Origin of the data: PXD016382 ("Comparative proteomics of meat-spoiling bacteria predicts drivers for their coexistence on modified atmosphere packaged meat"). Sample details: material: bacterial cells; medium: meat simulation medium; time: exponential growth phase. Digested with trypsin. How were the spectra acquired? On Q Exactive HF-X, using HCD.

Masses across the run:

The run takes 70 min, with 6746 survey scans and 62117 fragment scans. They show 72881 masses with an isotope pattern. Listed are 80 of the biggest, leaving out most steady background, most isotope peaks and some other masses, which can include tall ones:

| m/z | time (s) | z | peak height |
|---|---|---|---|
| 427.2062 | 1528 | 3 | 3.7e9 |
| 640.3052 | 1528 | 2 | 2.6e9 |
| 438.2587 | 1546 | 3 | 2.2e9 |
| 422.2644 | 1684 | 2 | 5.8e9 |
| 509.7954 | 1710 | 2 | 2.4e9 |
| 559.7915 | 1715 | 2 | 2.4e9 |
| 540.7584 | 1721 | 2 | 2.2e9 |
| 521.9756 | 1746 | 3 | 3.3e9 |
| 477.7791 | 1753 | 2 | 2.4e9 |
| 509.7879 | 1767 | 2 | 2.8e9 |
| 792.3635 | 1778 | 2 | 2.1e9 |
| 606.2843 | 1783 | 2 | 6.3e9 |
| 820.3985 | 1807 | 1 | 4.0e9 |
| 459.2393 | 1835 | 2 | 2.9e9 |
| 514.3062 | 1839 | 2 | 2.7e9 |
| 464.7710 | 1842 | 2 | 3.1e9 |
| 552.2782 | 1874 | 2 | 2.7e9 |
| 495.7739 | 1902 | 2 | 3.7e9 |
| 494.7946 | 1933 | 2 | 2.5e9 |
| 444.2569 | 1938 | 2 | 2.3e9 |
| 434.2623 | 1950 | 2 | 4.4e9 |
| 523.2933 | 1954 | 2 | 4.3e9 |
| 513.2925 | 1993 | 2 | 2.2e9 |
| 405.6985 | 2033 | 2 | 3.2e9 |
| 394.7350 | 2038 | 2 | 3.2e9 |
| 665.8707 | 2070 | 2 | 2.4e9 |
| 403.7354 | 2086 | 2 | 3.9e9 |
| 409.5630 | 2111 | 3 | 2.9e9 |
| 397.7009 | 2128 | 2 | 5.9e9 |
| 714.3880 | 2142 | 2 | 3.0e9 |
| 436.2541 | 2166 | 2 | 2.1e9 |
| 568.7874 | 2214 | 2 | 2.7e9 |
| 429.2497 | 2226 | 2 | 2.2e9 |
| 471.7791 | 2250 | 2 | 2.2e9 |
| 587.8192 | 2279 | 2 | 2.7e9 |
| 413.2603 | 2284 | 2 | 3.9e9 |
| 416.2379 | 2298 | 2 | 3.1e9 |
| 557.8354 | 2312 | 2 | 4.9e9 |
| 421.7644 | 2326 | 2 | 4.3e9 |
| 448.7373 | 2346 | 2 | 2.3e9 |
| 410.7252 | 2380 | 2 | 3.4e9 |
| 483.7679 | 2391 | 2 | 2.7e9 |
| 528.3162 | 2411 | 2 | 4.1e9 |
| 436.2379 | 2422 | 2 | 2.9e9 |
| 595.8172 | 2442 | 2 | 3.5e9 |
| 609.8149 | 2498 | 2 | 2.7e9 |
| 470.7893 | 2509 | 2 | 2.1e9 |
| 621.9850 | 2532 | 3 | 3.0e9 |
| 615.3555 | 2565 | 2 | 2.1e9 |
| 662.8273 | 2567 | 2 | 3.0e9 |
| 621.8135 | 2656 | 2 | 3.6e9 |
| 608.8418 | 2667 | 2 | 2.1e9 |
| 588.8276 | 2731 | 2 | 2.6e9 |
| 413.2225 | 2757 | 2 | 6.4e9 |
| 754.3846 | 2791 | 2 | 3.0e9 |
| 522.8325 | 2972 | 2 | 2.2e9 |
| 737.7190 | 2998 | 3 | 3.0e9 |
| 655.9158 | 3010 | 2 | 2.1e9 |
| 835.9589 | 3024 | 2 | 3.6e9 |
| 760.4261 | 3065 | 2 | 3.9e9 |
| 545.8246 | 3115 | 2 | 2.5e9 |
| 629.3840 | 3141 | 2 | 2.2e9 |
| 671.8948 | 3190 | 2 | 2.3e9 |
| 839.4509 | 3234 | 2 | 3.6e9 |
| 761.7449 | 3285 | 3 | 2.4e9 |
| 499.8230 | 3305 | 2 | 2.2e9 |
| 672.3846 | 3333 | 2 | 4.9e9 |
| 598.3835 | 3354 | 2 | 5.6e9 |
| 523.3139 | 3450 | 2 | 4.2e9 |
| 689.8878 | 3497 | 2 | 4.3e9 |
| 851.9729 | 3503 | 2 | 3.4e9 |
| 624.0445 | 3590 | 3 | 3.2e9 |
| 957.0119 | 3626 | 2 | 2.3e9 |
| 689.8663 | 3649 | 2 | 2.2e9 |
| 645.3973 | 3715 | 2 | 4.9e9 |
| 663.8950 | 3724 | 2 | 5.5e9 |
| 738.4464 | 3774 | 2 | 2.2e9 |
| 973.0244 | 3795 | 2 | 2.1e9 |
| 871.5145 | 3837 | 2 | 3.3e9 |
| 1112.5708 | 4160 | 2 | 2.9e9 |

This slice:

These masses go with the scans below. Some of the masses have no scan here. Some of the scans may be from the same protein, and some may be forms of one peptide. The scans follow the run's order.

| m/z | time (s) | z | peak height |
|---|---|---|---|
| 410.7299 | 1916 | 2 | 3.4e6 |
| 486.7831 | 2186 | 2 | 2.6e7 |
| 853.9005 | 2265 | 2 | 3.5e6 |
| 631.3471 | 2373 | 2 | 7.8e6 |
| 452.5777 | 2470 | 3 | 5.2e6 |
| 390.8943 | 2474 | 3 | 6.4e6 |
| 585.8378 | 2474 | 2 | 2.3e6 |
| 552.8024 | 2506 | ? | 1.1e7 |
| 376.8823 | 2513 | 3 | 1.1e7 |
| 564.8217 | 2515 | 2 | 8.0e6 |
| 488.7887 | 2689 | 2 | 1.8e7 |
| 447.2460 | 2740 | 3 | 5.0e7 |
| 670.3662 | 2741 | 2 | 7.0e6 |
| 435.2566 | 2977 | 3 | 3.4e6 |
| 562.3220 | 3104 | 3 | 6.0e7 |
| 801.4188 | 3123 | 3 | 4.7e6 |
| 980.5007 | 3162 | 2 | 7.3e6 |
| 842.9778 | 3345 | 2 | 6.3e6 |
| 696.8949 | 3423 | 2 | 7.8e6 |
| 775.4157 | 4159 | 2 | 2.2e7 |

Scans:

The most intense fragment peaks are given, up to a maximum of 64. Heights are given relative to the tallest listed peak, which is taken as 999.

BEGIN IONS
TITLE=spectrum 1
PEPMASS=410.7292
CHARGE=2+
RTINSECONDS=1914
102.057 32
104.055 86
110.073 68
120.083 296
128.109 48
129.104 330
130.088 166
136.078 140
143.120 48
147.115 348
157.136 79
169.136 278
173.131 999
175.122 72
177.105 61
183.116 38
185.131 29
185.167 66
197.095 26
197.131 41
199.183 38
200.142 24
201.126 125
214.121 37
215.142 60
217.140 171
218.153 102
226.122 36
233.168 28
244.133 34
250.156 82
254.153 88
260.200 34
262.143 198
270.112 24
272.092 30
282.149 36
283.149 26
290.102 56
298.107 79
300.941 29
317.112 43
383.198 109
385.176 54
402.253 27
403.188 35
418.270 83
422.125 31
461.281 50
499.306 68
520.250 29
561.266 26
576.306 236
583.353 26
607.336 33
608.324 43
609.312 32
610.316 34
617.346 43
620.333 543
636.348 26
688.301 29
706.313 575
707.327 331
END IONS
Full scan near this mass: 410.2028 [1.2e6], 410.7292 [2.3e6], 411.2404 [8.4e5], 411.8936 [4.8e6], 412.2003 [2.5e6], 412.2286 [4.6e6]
Annotated peaks: 147.115 -> y1; 218.153 -> y2; 418.270 -> y4; 620.333 -> y6; 201.126 -> b2; 403.188 -> b4; 129.104 -> y1-H2O; 130.088 -> y1-NH3; 200.142 -> y2-H2O; 183.116 -> b2-H2O; 385.176 -> b4-H2O; 173.131 -> a2; 272.092 -> internal SN[Deamidated]S-H2O; 290.102 -> internal SN[Deamidated]S
First choice: SISN[Deamidated]SLAK
Match confidence: probable
Protein: Threonine--tRNA ligase (thrS, A0A2R7ZZW9)

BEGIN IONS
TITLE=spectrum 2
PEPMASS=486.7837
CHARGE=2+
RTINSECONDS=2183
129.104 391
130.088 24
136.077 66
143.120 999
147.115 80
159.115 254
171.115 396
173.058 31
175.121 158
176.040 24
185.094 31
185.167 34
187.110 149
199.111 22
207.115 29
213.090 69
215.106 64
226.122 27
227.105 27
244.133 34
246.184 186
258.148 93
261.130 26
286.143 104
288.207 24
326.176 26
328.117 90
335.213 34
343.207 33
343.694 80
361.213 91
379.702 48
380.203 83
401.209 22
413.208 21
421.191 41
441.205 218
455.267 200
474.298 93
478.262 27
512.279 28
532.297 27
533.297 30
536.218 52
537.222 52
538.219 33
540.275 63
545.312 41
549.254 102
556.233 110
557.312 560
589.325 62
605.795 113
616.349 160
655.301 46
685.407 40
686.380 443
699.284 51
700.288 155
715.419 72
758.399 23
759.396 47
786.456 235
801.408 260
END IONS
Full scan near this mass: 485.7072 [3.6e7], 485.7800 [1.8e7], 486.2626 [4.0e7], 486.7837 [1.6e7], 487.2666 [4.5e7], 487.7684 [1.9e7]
Annotated peaks: 175.121 -> y1; 288.207 -> y2; 545.312 -> y4; 616.349 -> y5; 715.419 -> y6; 786.456 -> y7; 187.110 -> b2; 258.148 -> b3; 159.115 -> a2
First choice: SVAVAQELR
Match confidence: secure
Protein: NAD kinase (nadK, A0A2R7ZZC7)
Another precursor seems to contribute: AVDPDIDVK (2+, m/z 486.26): 147.115 -> y1; 171.115 -> b2; 246.184 -> y2; 286.143 -> b3; 361.213 -> y3; 474.298 -> y4; 589.325 -> y5; 686.380 -> y6; 801.408 -> y7

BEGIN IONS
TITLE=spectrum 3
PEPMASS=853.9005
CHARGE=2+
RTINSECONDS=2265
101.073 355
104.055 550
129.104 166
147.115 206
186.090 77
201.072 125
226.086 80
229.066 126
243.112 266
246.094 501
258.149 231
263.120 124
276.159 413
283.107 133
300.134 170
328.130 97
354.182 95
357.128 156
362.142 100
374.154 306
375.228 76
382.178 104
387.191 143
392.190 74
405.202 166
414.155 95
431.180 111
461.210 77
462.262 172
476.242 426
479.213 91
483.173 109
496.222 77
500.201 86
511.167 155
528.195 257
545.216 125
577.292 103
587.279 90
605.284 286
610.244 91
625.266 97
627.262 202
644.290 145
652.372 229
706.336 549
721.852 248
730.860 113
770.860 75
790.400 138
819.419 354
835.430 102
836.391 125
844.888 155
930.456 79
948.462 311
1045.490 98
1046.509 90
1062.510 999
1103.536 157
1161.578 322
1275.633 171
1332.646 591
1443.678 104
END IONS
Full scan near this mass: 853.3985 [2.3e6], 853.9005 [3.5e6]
Annotated peaks: 147.115 -> y1; 276.159 -> y2; 405.202 -> y3; 476.242 -> y4; 605.284 -> y5; 706.336 -> y6; 819.419 -> y7; 948.462 -> y8; 1062.510 -> y9; 1161.578 -> y10; 1275.633 -> y11; 1332.646 -> y12; 730.860 -> y13²⁺; 246.094 -> b2; 374.154 -> b3; 431.180 -> b4; 545.216 -> b5; 644.290 -> b6; 129.104 -> y1-H2O; 258.149 -> y2-H2O; 387.191 -> y3-H2O; 587.279 -> y5-H2O; 930.456 -> y8-H2O; 1045.490 -> y9-NH3; 1443.678 -> y13-NH3; 721.852 -> y13-H2O²⁺; 229.066 -> b2-NH3; 357.128 -> b3-NH3; 528.195 -> b5-NH3; 627.262 -> b6-NH3; 844.888 -> precursor-NH3²⁺; 186.090 -> internal QG; 243.112 -> internal NQ; 300.134 -> internal NQG; 101.073 -> immonium Q; 104.055 -> immonium M
First choice: MNQGNVNELTEAEEK selected as M+1
Match confidence: secure
Protein: a variant or close relative of Uncharacterized protein (CKN69_07780, A0A7Z8CYB9)

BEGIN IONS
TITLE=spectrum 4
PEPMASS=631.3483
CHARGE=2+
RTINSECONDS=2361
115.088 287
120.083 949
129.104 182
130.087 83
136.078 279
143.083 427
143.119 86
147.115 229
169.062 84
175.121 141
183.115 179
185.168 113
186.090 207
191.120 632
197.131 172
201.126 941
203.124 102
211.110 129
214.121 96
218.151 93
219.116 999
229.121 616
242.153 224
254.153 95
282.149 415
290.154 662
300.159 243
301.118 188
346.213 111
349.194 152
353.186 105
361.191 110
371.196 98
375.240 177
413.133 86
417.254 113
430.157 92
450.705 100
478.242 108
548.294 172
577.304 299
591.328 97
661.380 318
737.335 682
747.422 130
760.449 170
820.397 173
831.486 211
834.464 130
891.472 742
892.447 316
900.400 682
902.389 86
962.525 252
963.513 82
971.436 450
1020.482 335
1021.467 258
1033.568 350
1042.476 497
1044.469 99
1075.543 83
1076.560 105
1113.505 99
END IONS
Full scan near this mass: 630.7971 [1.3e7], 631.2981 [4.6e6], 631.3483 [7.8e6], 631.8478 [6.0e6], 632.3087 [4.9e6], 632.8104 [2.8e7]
Annotated peaks: 147.115 -> y1; 218.151 -> y2; 747.422 -> y7; 834.464 -> y8; 891.472 -> y9; 962.525 -> y10; 1033.568 -> y11; 229.121 -> b2; 300.159 -> b3; 371.196 -> b4; 129.104 -> y1-H2O; 130.087 -> y1-NH3; 211.110 -> b2-H2O; 282.149 -> b3-H2O; 353.186 -> b4-H2O; 201.126 -> a2; 242.153 -> internal VAA
First choice: EVAAGSSTLDIAK
Match confidence: probable
Protein: Threonine--tRNA ligase (thrS, A0A2R7ZZW9)
Another precursor seems to contribute: FAAAYC[Carbamidomethyl]SDLSR (2+, m/z 630.80): 175.121 -> y1; 219.116 -> b2; 290.154 -> b3; 361.191 -> b4; 375.240 -> y3; 577.304 -> y5; 737.335 -> y6; 900.400 -> y7; 971.436 -> y8; 1042.476 -> y9; 1113.505 -> y10

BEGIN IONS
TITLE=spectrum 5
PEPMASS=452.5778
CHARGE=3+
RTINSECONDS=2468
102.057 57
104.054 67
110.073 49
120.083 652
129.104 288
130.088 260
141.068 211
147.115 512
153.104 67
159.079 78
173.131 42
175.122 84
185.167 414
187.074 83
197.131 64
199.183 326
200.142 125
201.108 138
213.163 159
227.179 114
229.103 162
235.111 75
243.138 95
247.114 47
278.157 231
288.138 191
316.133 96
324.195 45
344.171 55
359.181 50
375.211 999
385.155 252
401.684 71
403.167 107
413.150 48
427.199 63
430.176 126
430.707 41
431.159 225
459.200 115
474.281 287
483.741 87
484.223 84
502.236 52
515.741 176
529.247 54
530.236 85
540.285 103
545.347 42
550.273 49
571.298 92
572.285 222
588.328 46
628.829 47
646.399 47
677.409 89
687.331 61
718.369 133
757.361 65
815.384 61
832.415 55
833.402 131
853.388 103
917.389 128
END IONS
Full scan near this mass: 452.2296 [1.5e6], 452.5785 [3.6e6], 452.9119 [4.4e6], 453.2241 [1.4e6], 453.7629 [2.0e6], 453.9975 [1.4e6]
Annotated peaks: 175.122 -> y1; 550.273 -> y4; 687.331 -> y5; 344.171 -> y5²⁺; 401.684 -> y6²⁺; 917.389 -> y7; 459.200 -> y7²⁺; 515.741 -> y8²⁺; 572.285 -> y9²⁺; 628.829 -> y10²⁺; 213.163 -> b2; 853.388 -> y7-CH4SO; 427.199 -> y7-CH4SO²⁺; 483.741 -> y8-CH4SO²⁺; 540.285 -> y9-CH4SO²⁺; 185.167 -> a2; 102.057 -> immonium E; 104.054 -> immonium M; 110.073 -> immonium H
First choice: VLLIDDHEM[Oxidation]VR
Match confidence: secure
Protein: DNA-binding response regulator (CKN69_11335, A0A2R8A0Y1)

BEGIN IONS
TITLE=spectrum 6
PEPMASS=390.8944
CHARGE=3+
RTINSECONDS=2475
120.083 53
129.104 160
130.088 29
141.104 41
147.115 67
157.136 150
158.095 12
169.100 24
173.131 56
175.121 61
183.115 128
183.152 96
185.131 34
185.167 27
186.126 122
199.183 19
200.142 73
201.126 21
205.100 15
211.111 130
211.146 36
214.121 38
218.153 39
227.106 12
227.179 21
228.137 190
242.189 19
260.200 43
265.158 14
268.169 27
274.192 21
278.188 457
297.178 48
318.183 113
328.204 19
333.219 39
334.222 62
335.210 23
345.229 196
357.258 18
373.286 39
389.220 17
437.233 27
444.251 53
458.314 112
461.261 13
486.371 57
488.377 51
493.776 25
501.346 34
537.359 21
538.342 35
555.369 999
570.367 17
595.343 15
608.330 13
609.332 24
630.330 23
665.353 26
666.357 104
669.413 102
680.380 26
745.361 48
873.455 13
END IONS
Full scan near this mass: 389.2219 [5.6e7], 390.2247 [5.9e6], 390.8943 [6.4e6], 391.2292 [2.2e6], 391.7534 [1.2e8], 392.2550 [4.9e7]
Annotated peaks: 147.115 -> y1; 218.153 -> y2; 444.251 -> y4; 630.330 -> y5; 745.361 -> y6; 873.455 -> y7; 437.233 -> y7²⁺; 493.776 -> y8²⁺; 185.131 -> b2; 129.104 -> y1-H2O; 130.088 -> y1-NH3; 200.142 -> y2-H2O; 201.126 -> y2-NH3; 157.136 -> a2
First choice: AILKDWPEAK
Match confidence: probable
Protein: DNA-binding response regulator (CKN69_11335, A0A2R8A0Y1)
Another precursor seems to contribute: INPIGLR (2+, m/z 391.75): 175.121 -> y1; 228.137 -> b2; 345.229 -> y3; 458.314 -> y4; 555.369 -> y5; 669.413 -> y6

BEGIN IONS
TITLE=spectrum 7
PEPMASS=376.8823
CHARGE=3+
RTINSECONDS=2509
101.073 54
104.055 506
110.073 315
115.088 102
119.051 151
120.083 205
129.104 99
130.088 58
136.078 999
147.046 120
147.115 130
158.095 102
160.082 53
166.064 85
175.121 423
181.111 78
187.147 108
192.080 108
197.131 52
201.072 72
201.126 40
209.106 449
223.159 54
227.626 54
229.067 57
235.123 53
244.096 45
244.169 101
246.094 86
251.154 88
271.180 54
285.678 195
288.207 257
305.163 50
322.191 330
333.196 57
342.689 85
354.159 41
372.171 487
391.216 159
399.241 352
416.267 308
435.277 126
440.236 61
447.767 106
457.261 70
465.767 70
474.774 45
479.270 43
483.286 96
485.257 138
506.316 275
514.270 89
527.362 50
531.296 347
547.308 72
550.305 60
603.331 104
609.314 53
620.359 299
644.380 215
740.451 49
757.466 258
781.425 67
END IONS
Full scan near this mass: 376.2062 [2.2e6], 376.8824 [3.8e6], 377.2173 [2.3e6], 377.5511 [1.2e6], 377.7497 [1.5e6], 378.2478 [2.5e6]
Annotated peaks: 175.121 -> y1; 288.207 -> y2; 416.267 -> y3; 531.296 -> y4; 644.380 -> y5; 757.466 -> y6; 447.767 -> y7²⁺; 483.286 -> y8²⁺; 372.171 -> b3; 485.257 -> b4; 158.095 -> y1-NH3; 271.180 -> y2-NH3; 399.241 -> y3-NH3; 514.270 -> y4-NH3; 474.774 -> y8-NH3²⁺; 354.159 -> b3-H2O; 457.261 -> a4; 181.111 -> internal AH-CO; 209.106 -> internal AH; 223.159 -> internal HL-CO; 244.096 -> internal DQ; 251.154 -> internal HL; 322.191 -> internal AHL; 435.277 -> internal AHLL; 479.270 -> internal HLLD; 101.073 -> immonium Q; 110.073 -> immonium H; 136.078 -> immonium Y
First choice: YAHLLDQIR
Match confidence: secure
Protein: NAD kinase (nadK, A0A2R7ZZC7)

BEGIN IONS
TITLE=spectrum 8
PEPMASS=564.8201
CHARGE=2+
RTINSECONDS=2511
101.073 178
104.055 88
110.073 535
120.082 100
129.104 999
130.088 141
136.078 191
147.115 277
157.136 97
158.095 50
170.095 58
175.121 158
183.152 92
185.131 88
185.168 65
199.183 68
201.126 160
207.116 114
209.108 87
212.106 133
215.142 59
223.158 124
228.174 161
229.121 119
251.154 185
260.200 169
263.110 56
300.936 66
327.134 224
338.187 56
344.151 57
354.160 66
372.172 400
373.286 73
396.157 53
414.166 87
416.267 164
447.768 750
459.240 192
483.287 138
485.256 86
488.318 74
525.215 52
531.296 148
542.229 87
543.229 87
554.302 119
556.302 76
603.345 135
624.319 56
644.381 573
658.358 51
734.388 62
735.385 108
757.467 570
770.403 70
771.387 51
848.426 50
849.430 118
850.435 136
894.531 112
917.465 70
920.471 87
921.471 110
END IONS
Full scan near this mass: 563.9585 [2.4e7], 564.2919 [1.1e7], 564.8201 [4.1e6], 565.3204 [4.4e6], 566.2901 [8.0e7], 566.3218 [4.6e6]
Same neutral mass as scan 7, at another charge and at about the same time. Recurring here: scan 7's b4, y1, y3, y4, y5, y6, y7²⁺ and y8²⁺.
Annotated peaks: 175.121 -> y1; 416.267 -> y3; 531.296 -> y4; 644.381 -> y5; 757.467 -> y6; 894.531 -> y7; 447.768 -> y7²⁺; 483.287 -> y8²⁺; 372.172 -> b3; 485.256 -> b4; 158.095 -> y1-NH3; 354.160 -> b3-H2O; 207.116 -> a2; 556.302 -> precursor-NH3²⁺; 201.126 -> internal LD-CO; 209.108 -> internal AH; 223.158 -> internal HL-CO; 229.121 -> internal LD; 251.154 -> internal HL; 101.073 -> immonium Q; 110.073 -> immonium H; 136.078 -> immonium Y
First choice: YAHLLDQIR
Match confidence: secure
Protein: NAD kinase (nadK, A0A2R7ZZC7)
Another precursor seems to contribute: KVPNDSQANMDDILK (3+, m/z 563.29): 147.115 -> y1; 228.174 -> b2; 260.200 -> y2; 373.286 -> y3; 488.318 -> y4; 554.302 -> b5; 603.345 -> y5; 734.388 -> y6; 848.426 -> y7

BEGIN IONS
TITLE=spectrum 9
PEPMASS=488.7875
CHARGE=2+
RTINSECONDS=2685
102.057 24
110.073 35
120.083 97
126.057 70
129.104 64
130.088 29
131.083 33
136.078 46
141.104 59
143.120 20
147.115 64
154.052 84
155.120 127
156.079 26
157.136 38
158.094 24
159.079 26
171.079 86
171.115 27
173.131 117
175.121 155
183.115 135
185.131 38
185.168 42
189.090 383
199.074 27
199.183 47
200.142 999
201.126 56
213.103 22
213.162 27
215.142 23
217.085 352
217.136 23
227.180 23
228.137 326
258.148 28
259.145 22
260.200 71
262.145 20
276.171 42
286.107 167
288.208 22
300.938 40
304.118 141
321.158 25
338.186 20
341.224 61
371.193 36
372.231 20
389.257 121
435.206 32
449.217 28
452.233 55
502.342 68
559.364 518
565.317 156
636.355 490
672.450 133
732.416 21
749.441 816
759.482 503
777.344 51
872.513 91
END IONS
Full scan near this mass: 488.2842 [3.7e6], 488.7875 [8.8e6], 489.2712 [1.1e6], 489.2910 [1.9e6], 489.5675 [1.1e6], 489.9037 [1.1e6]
Annotated peaks: 175.121 -> y1; 338.186 -> y2; 452.233 -> y3; 565.317 -> y4; 636.355 -> y5; 749.441 -> y6; 228.137 -> b2; 341.224 -> b3; 158.094 -> y1-NH3; 321.158 -> y2-NH3; 435.206 -> y3-NH3; 732.416 -> y6-NH3; 200.142 -> a2; 157.136 -> internal IA-CO; 185.131 -> internal IA; 199.183 -> internal II-CO; 227.180 -> internal II; 136.078 -> immonium Y
First choice: NIIAINYR
Match confidence: secure
Protein: NAD kinase (nadK, A0A2R7ZZC7)

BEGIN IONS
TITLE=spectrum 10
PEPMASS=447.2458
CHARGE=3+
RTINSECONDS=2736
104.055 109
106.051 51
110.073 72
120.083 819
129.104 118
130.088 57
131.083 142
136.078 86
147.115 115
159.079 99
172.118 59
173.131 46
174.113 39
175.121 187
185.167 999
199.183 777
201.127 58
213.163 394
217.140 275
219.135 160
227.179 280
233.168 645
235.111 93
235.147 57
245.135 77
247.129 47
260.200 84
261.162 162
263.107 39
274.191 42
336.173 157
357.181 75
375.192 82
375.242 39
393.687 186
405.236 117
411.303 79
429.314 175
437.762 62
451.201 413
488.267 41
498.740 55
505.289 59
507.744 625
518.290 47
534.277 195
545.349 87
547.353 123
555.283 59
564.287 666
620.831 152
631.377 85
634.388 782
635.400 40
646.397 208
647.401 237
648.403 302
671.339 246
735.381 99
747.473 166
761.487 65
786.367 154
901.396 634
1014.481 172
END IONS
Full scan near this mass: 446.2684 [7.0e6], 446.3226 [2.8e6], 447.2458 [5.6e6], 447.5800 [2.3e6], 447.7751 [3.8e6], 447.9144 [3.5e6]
Relative to scan 5, the neutral mass is about 16.00 Da lighter. Shared peaks include that scan's b2 and y1. Shifted by that mass, divided by the ion's charge: scan 5's y4 to 534.277, y5 to 671.339, y5²⁺ to 336.173, y6²⁺ to 393.687, y7 to 901.396.
Annotated peaks: 175.121 -> y1; 274.191 -> y2; 405.236 -> y3; 534.277 -> y4; 671.339 -> y5; 336.173 -> y5²⁺; 786.367 -> y6; 393.687 -> y6²⁺; 901.396 -> y7; 451.201 -> y7²⁺; 1014.481 -> y8; 507.744 -> y8²⁺; 564.287 -> y9²⁺; 620.831 -> y10²⁺; 213.163 -> b2; 498.740 -> y8-H2O²⁺; 555.283 -> y9-H2O²⁺; 185.167 -> a2; 199.183 -> internal LL-CO; 227.179 -> internal LL; 104.055 -> immonium M; 110.073 -> immonium H
First choice: VLLIDDHEMVR
Match confidence: secure
Protein: DNA-binding response regulator (CKN69_11335, A0A2R8A0Y1)

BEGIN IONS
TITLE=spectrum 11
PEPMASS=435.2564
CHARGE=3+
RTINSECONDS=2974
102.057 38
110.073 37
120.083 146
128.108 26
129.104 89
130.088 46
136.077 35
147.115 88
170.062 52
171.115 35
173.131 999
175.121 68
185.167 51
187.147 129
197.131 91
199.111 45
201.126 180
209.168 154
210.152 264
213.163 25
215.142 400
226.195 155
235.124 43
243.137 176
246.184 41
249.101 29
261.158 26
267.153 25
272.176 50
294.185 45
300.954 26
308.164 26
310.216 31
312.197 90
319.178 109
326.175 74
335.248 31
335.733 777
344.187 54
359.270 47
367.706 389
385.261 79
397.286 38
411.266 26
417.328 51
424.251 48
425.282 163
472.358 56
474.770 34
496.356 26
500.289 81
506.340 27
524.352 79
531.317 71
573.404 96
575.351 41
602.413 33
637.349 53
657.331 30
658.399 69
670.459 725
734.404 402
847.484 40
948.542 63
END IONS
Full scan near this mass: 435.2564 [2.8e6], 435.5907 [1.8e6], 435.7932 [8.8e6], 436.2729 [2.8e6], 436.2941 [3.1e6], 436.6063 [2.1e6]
Annotated peaks: 175.121 -> y1; 272.176 -> y2; 385.261 -> y3; 500.289 -> y4; 637.349 -> y5; 319.178 -> y5²⁺; 734.404 -> y6; 367.706 -> y6²⁺; 847.484 -> y7; 424.251 -> y7²⁺; 948.542 -> y8; 474.770 -> y8²⁺; 531.317 -> y9²⁺; 243.137 -> b2; 215.142 -> a2; 294.185 -> internal TLP-H2O; 312.197 -> internal TLP; 326.175 -> internal DIP; 344.187 -> internal EIT; 425.282 -> internal ITLP; 102.057 -> immonium E; 110.073 -> immonium H
First choice: IEITLPHDIPR
Match confidence: secure
Protein: Uncharacterized protein (CKN69_07780, A0A7Z8CYB9)

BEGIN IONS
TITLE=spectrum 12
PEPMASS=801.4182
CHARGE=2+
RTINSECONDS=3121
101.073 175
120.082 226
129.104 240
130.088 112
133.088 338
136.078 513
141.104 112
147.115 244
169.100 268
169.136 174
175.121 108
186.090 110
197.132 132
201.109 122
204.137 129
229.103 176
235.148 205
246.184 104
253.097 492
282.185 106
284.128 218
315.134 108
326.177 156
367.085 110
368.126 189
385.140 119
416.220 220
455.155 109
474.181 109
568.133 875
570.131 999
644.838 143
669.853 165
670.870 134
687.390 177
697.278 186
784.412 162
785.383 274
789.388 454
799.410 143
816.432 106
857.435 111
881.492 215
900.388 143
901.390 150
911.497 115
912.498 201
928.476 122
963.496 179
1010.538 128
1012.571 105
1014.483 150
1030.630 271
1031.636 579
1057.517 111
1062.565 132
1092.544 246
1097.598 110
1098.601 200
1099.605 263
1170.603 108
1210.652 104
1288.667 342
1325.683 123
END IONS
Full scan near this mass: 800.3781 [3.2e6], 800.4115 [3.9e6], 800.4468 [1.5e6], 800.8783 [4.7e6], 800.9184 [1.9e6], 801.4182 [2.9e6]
Annotated peaks: 147.115 -> y1; 799.410 -> y7; 130.088 -> y1-NH3; 235.148 -> a2; 136.078 -> immonium Y
First choice: VYPALEAGASSYMLK selected as M+2
Match confidence: outside chance
Protein: DNA-binding response regulator (CKN69_11335, A0A2R8A0Y1), if the peptide is right

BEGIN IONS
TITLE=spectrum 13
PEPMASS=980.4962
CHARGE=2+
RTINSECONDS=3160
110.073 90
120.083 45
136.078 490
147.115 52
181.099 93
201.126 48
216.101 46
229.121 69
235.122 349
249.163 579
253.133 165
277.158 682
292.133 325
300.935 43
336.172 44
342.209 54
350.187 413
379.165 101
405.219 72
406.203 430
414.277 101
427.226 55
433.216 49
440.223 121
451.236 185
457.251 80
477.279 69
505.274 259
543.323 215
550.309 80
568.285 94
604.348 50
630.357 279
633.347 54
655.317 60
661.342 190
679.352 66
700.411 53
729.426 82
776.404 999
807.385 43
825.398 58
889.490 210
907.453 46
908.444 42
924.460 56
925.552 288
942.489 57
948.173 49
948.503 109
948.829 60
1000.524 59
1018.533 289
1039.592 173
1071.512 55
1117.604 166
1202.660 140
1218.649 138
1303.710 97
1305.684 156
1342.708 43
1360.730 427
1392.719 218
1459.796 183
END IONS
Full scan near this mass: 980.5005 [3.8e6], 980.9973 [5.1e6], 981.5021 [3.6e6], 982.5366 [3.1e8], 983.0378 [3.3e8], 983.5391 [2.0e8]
Annotated peaks: 253.133 -> y2; 350.187 -> y3; 451.236 -> y4; 550.309 -> y5; 679.352 -> y6; 776.404 -> y7; 889.490 -> y8; 1018.533 -> y9; 1117.604 -> y10; 1218.649 -> y11; 1305.684 -> y12; 1392.719 -> y13; 277.158 -> b2; 440.223 -> b3; 568.285 -> b4; 655.317 -> b5; 1071.512 -> b9; 235.122 -> y2-H2O; 661.342 -> y6-H2O; 1000.524 -> y9-H2O; 924.460 -> b8-H2O; 249.163 -> a2; 201.126 -> internal TV; 216.101 -> internal QS; 229.121 -> internal VE; 292.133 -> internal YQ; 336.172 -> internal TPH; 342.209 -> internal VEI; 379.165 -> internal YQS; 405.219 -> internal LYQ; 427.226 -> internal PEVT; 110.073 -> immonium H; 136.078 -> immonium Y
First choice: YLYQSSTVEIPEVTPHP
Match confidence: probable
Protein: Uncharacterized protein (CKN69_07780, A0A7Z8CYB9)

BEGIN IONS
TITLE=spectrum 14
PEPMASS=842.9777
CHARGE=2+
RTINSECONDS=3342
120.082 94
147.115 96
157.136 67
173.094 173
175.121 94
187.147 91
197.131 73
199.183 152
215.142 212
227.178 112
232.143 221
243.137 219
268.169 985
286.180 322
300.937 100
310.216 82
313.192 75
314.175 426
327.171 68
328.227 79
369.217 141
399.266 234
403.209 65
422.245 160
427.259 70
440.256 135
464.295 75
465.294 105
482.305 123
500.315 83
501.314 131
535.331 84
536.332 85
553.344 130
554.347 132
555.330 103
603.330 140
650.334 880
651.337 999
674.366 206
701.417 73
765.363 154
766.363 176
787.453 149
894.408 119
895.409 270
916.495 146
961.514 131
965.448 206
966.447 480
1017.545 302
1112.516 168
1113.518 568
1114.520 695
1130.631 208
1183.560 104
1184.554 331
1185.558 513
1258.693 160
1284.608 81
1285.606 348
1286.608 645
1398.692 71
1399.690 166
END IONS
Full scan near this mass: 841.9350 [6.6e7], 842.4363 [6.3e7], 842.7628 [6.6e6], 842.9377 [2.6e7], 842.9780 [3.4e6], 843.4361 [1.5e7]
Annotated peaks: 175.121 -> y1; 403.209 -> y3; 603.330 -> y5; 674.366 -> y6; 787.453 -> y7; 916.495 -> y8; 1017.545 -> y9; 1130.631 -> y10; 1258.693 -> y11; 243.137 -> b2; 314.175 -> b3; 427.259 -> b4; 215.142 -> a2; 286.180 -> a3
First choice: LEAIQLTEIASINNR
Match confidence: secure
Protein: NAD kinase (nadK, A0A2R7ZZC7)
Another precursor seems to contribute: ATILTAFAEDPTGYGR (2+, m/z 841.93): 173.094 -> b2; 232.143 -> y2; 399.266 -> b4; 500.315 -> b5; 650.334 -> y6; 765.363 -> y7; 894.408 -> y8; 965.448 -> y9; 1112.516 -> y10; 1183.560 -> y11; 1284.608 -> y12

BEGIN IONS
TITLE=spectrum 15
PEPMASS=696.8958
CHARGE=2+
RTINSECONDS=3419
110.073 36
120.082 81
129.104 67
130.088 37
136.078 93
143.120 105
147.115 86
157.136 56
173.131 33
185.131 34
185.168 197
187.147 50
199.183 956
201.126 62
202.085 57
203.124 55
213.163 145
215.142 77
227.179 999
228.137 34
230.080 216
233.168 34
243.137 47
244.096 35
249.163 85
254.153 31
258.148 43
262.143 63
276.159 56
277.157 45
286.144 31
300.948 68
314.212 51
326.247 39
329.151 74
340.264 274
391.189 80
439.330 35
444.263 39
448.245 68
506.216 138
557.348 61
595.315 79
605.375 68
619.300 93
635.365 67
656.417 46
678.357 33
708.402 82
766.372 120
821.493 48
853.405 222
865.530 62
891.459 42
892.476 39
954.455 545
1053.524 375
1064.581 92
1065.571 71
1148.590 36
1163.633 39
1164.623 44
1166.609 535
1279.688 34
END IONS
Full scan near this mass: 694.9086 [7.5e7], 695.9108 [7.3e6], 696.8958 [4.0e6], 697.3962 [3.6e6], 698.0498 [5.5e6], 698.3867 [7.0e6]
Annotated peaks: 147.115 -> y1; 276.159 -> y2; 391.189 -> y3; 506.216 -> y4; 619.300 -> y5; 766.372 -> y6; 853.405 -> y7; 954.455 -> y8; 1053.524 -> y9; 1166.609 -> y10; 1279.688 -> y11; 227.179 -> b2; 340.264 -> b3; 439.330 -> b4; 129.104 -> y1-H2O; 130.088 -> y1-NH3; 258.148 -> y2-H2O; 1148.590 -> y10-H2O; 199.183 -> a2; 173.131 -> internal VT-CO; 185.168 -> internal IV-CO; 201.126 -> internal VT; 213.163 -> internal IV; 314.212 -> internal IVT; 326.247 -> internal IIV; 120.082 -> immonium F
First choice: IIIVTSFIDDEK
Match confidence: secure
Protein: DNA-binding response regulator (CKN69_11335, A0A2R8A0Y1)
Another precursor seems to contribute: NDVDQLLFSVDK (2+, m/z 696.86): 230.080 -> b2; 262.143 -> y2; 329.151 -> b3; 448.245 -> y4; 595.315 -> y5; 708.402 -> y6; 821.493 -> y7; 1064.581 -> y9

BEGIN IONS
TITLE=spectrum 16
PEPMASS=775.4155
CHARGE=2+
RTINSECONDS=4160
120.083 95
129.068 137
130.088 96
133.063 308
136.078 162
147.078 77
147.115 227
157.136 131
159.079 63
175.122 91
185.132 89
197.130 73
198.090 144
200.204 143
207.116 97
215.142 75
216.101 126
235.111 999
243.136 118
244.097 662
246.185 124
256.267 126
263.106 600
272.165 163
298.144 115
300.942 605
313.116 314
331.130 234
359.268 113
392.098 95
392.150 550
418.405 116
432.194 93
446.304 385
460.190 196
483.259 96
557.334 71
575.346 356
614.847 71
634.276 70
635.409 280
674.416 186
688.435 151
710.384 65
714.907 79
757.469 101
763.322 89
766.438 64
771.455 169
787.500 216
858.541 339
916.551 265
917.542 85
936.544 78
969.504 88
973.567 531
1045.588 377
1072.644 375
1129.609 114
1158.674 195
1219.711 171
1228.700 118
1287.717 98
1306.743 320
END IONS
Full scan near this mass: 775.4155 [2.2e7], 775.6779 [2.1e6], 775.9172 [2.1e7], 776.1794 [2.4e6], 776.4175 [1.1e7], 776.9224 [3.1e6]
Annotated peaks: 147.115 -> y1; 246.185 -> y2; 359.268 -> y3; 446.304 -> y4; 575.346 -> y5; 674.416 -> y6; 787.500 -> y7; 916.551 -> y8; 1045.588 -> y9; 1158.674 -> y10; 1287.717 -> y11; 263.106 -> b2; 392.150 -> b3; 634.276 -> b5; 763.322 -> b6; 130.088 -> y1-NH3; 557.334 -> y5-H2O; 235.111 -> a2; 120.083 -> immonium F
First choice: DFELEELVESLVK
Match confidence: secure
Protein: NAD kinase (nadK, A0A2R7ZZC7)

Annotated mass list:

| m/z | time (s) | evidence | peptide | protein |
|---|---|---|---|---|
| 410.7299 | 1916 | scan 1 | SISN[Deamidated]SLAK | thrS |
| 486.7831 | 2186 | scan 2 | SVAVAQELR | nadK |
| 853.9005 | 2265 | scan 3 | MNQGNVNELTEAEEK selected as M+1 | a variant or close relative of Uncharacterized protein (A0A7Z8CYB9) |
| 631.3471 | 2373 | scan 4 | EVAAGSSTLDIAK | thrS |
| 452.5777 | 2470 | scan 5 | VLLIDDHEM[Oxidation]VR | DNA-binding response regulator (A0A2R8A0Y1) |
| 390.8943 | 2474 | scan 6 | AILKDWPEAK | DNA-binding response regulator (A0A2R8A0Y1) |
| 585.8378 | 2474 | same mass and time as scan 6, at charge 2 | AILKDWPEAK | DNA-binding response regulator (A0A2R8A0Y1) |
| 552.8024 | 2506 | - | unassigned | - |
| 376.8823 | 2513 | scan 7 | YAHLLDQIR | nadK |
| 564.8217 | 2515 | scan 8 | YAHLLDQIR | nadK |
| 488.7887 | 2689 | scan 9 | NIIAINYR | nadK |
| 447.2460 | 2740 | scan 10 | VLLIDDHEMVR | DNA-binding response regulator (A0A2R8A0Y1) |
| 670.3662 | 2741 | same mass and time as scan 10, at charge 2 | VLLIDDHEMVR | DNA-binding response regulator (A0A2R8A0Y1) |
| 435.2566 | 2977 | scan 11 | IEITLPHDIPR | Uncharacterized protein (A0A7Z8CYB9) |
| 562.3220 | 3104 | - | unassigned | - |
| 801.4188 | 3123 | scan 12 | VYPALEAGASSYMLK selected as M+2 (only a guess) | DNA-binding response regulator (A0A2R8A0Y1), if the peptide is right |
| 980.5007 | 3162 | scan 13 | YLYQSSTVEIPEVTPHP | Uncharacterized protein (A0A7Z8CYB9) |
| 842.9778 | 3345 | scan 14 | LEAIQLTEIASINNR | nadK |
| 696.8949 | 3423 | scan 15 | IIIVTSFIDDEK | DNA-binding response regulator (A0A2R8A0Y1) |
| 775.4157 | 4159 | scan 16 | DFELEELVESLVK | nadK |

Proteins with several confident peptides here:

- Scans 1 and 4: 2 peptides of Threonine--tRNA ligase (thrS, A0A2R7ZZW9). These scans cover residues 15-35 of its 645 residues.
- Scans 2, 7, 8, 9, 14 and 16: 5 peptides of NAD kinase (nadK, A0A2R7ZZC7). These scans cover residues 13-21, 55-63, 80-92, 176-190 and 230-237 of its 270 residues.
- Scans 3, 11 and 13: 3 peptides of Uncharacterized protein (CKN69_07780, A0A7Z8CYB9) or of its close relatives.
- Scans 5, 6, 10 and 15: 3 peptides of DNA-binding response regulator (CKN69_11335, A0A2R8A0Y1). These scans cover residues 4-14 and 68-89 of its 210 residues. Scan 12 may belong here too.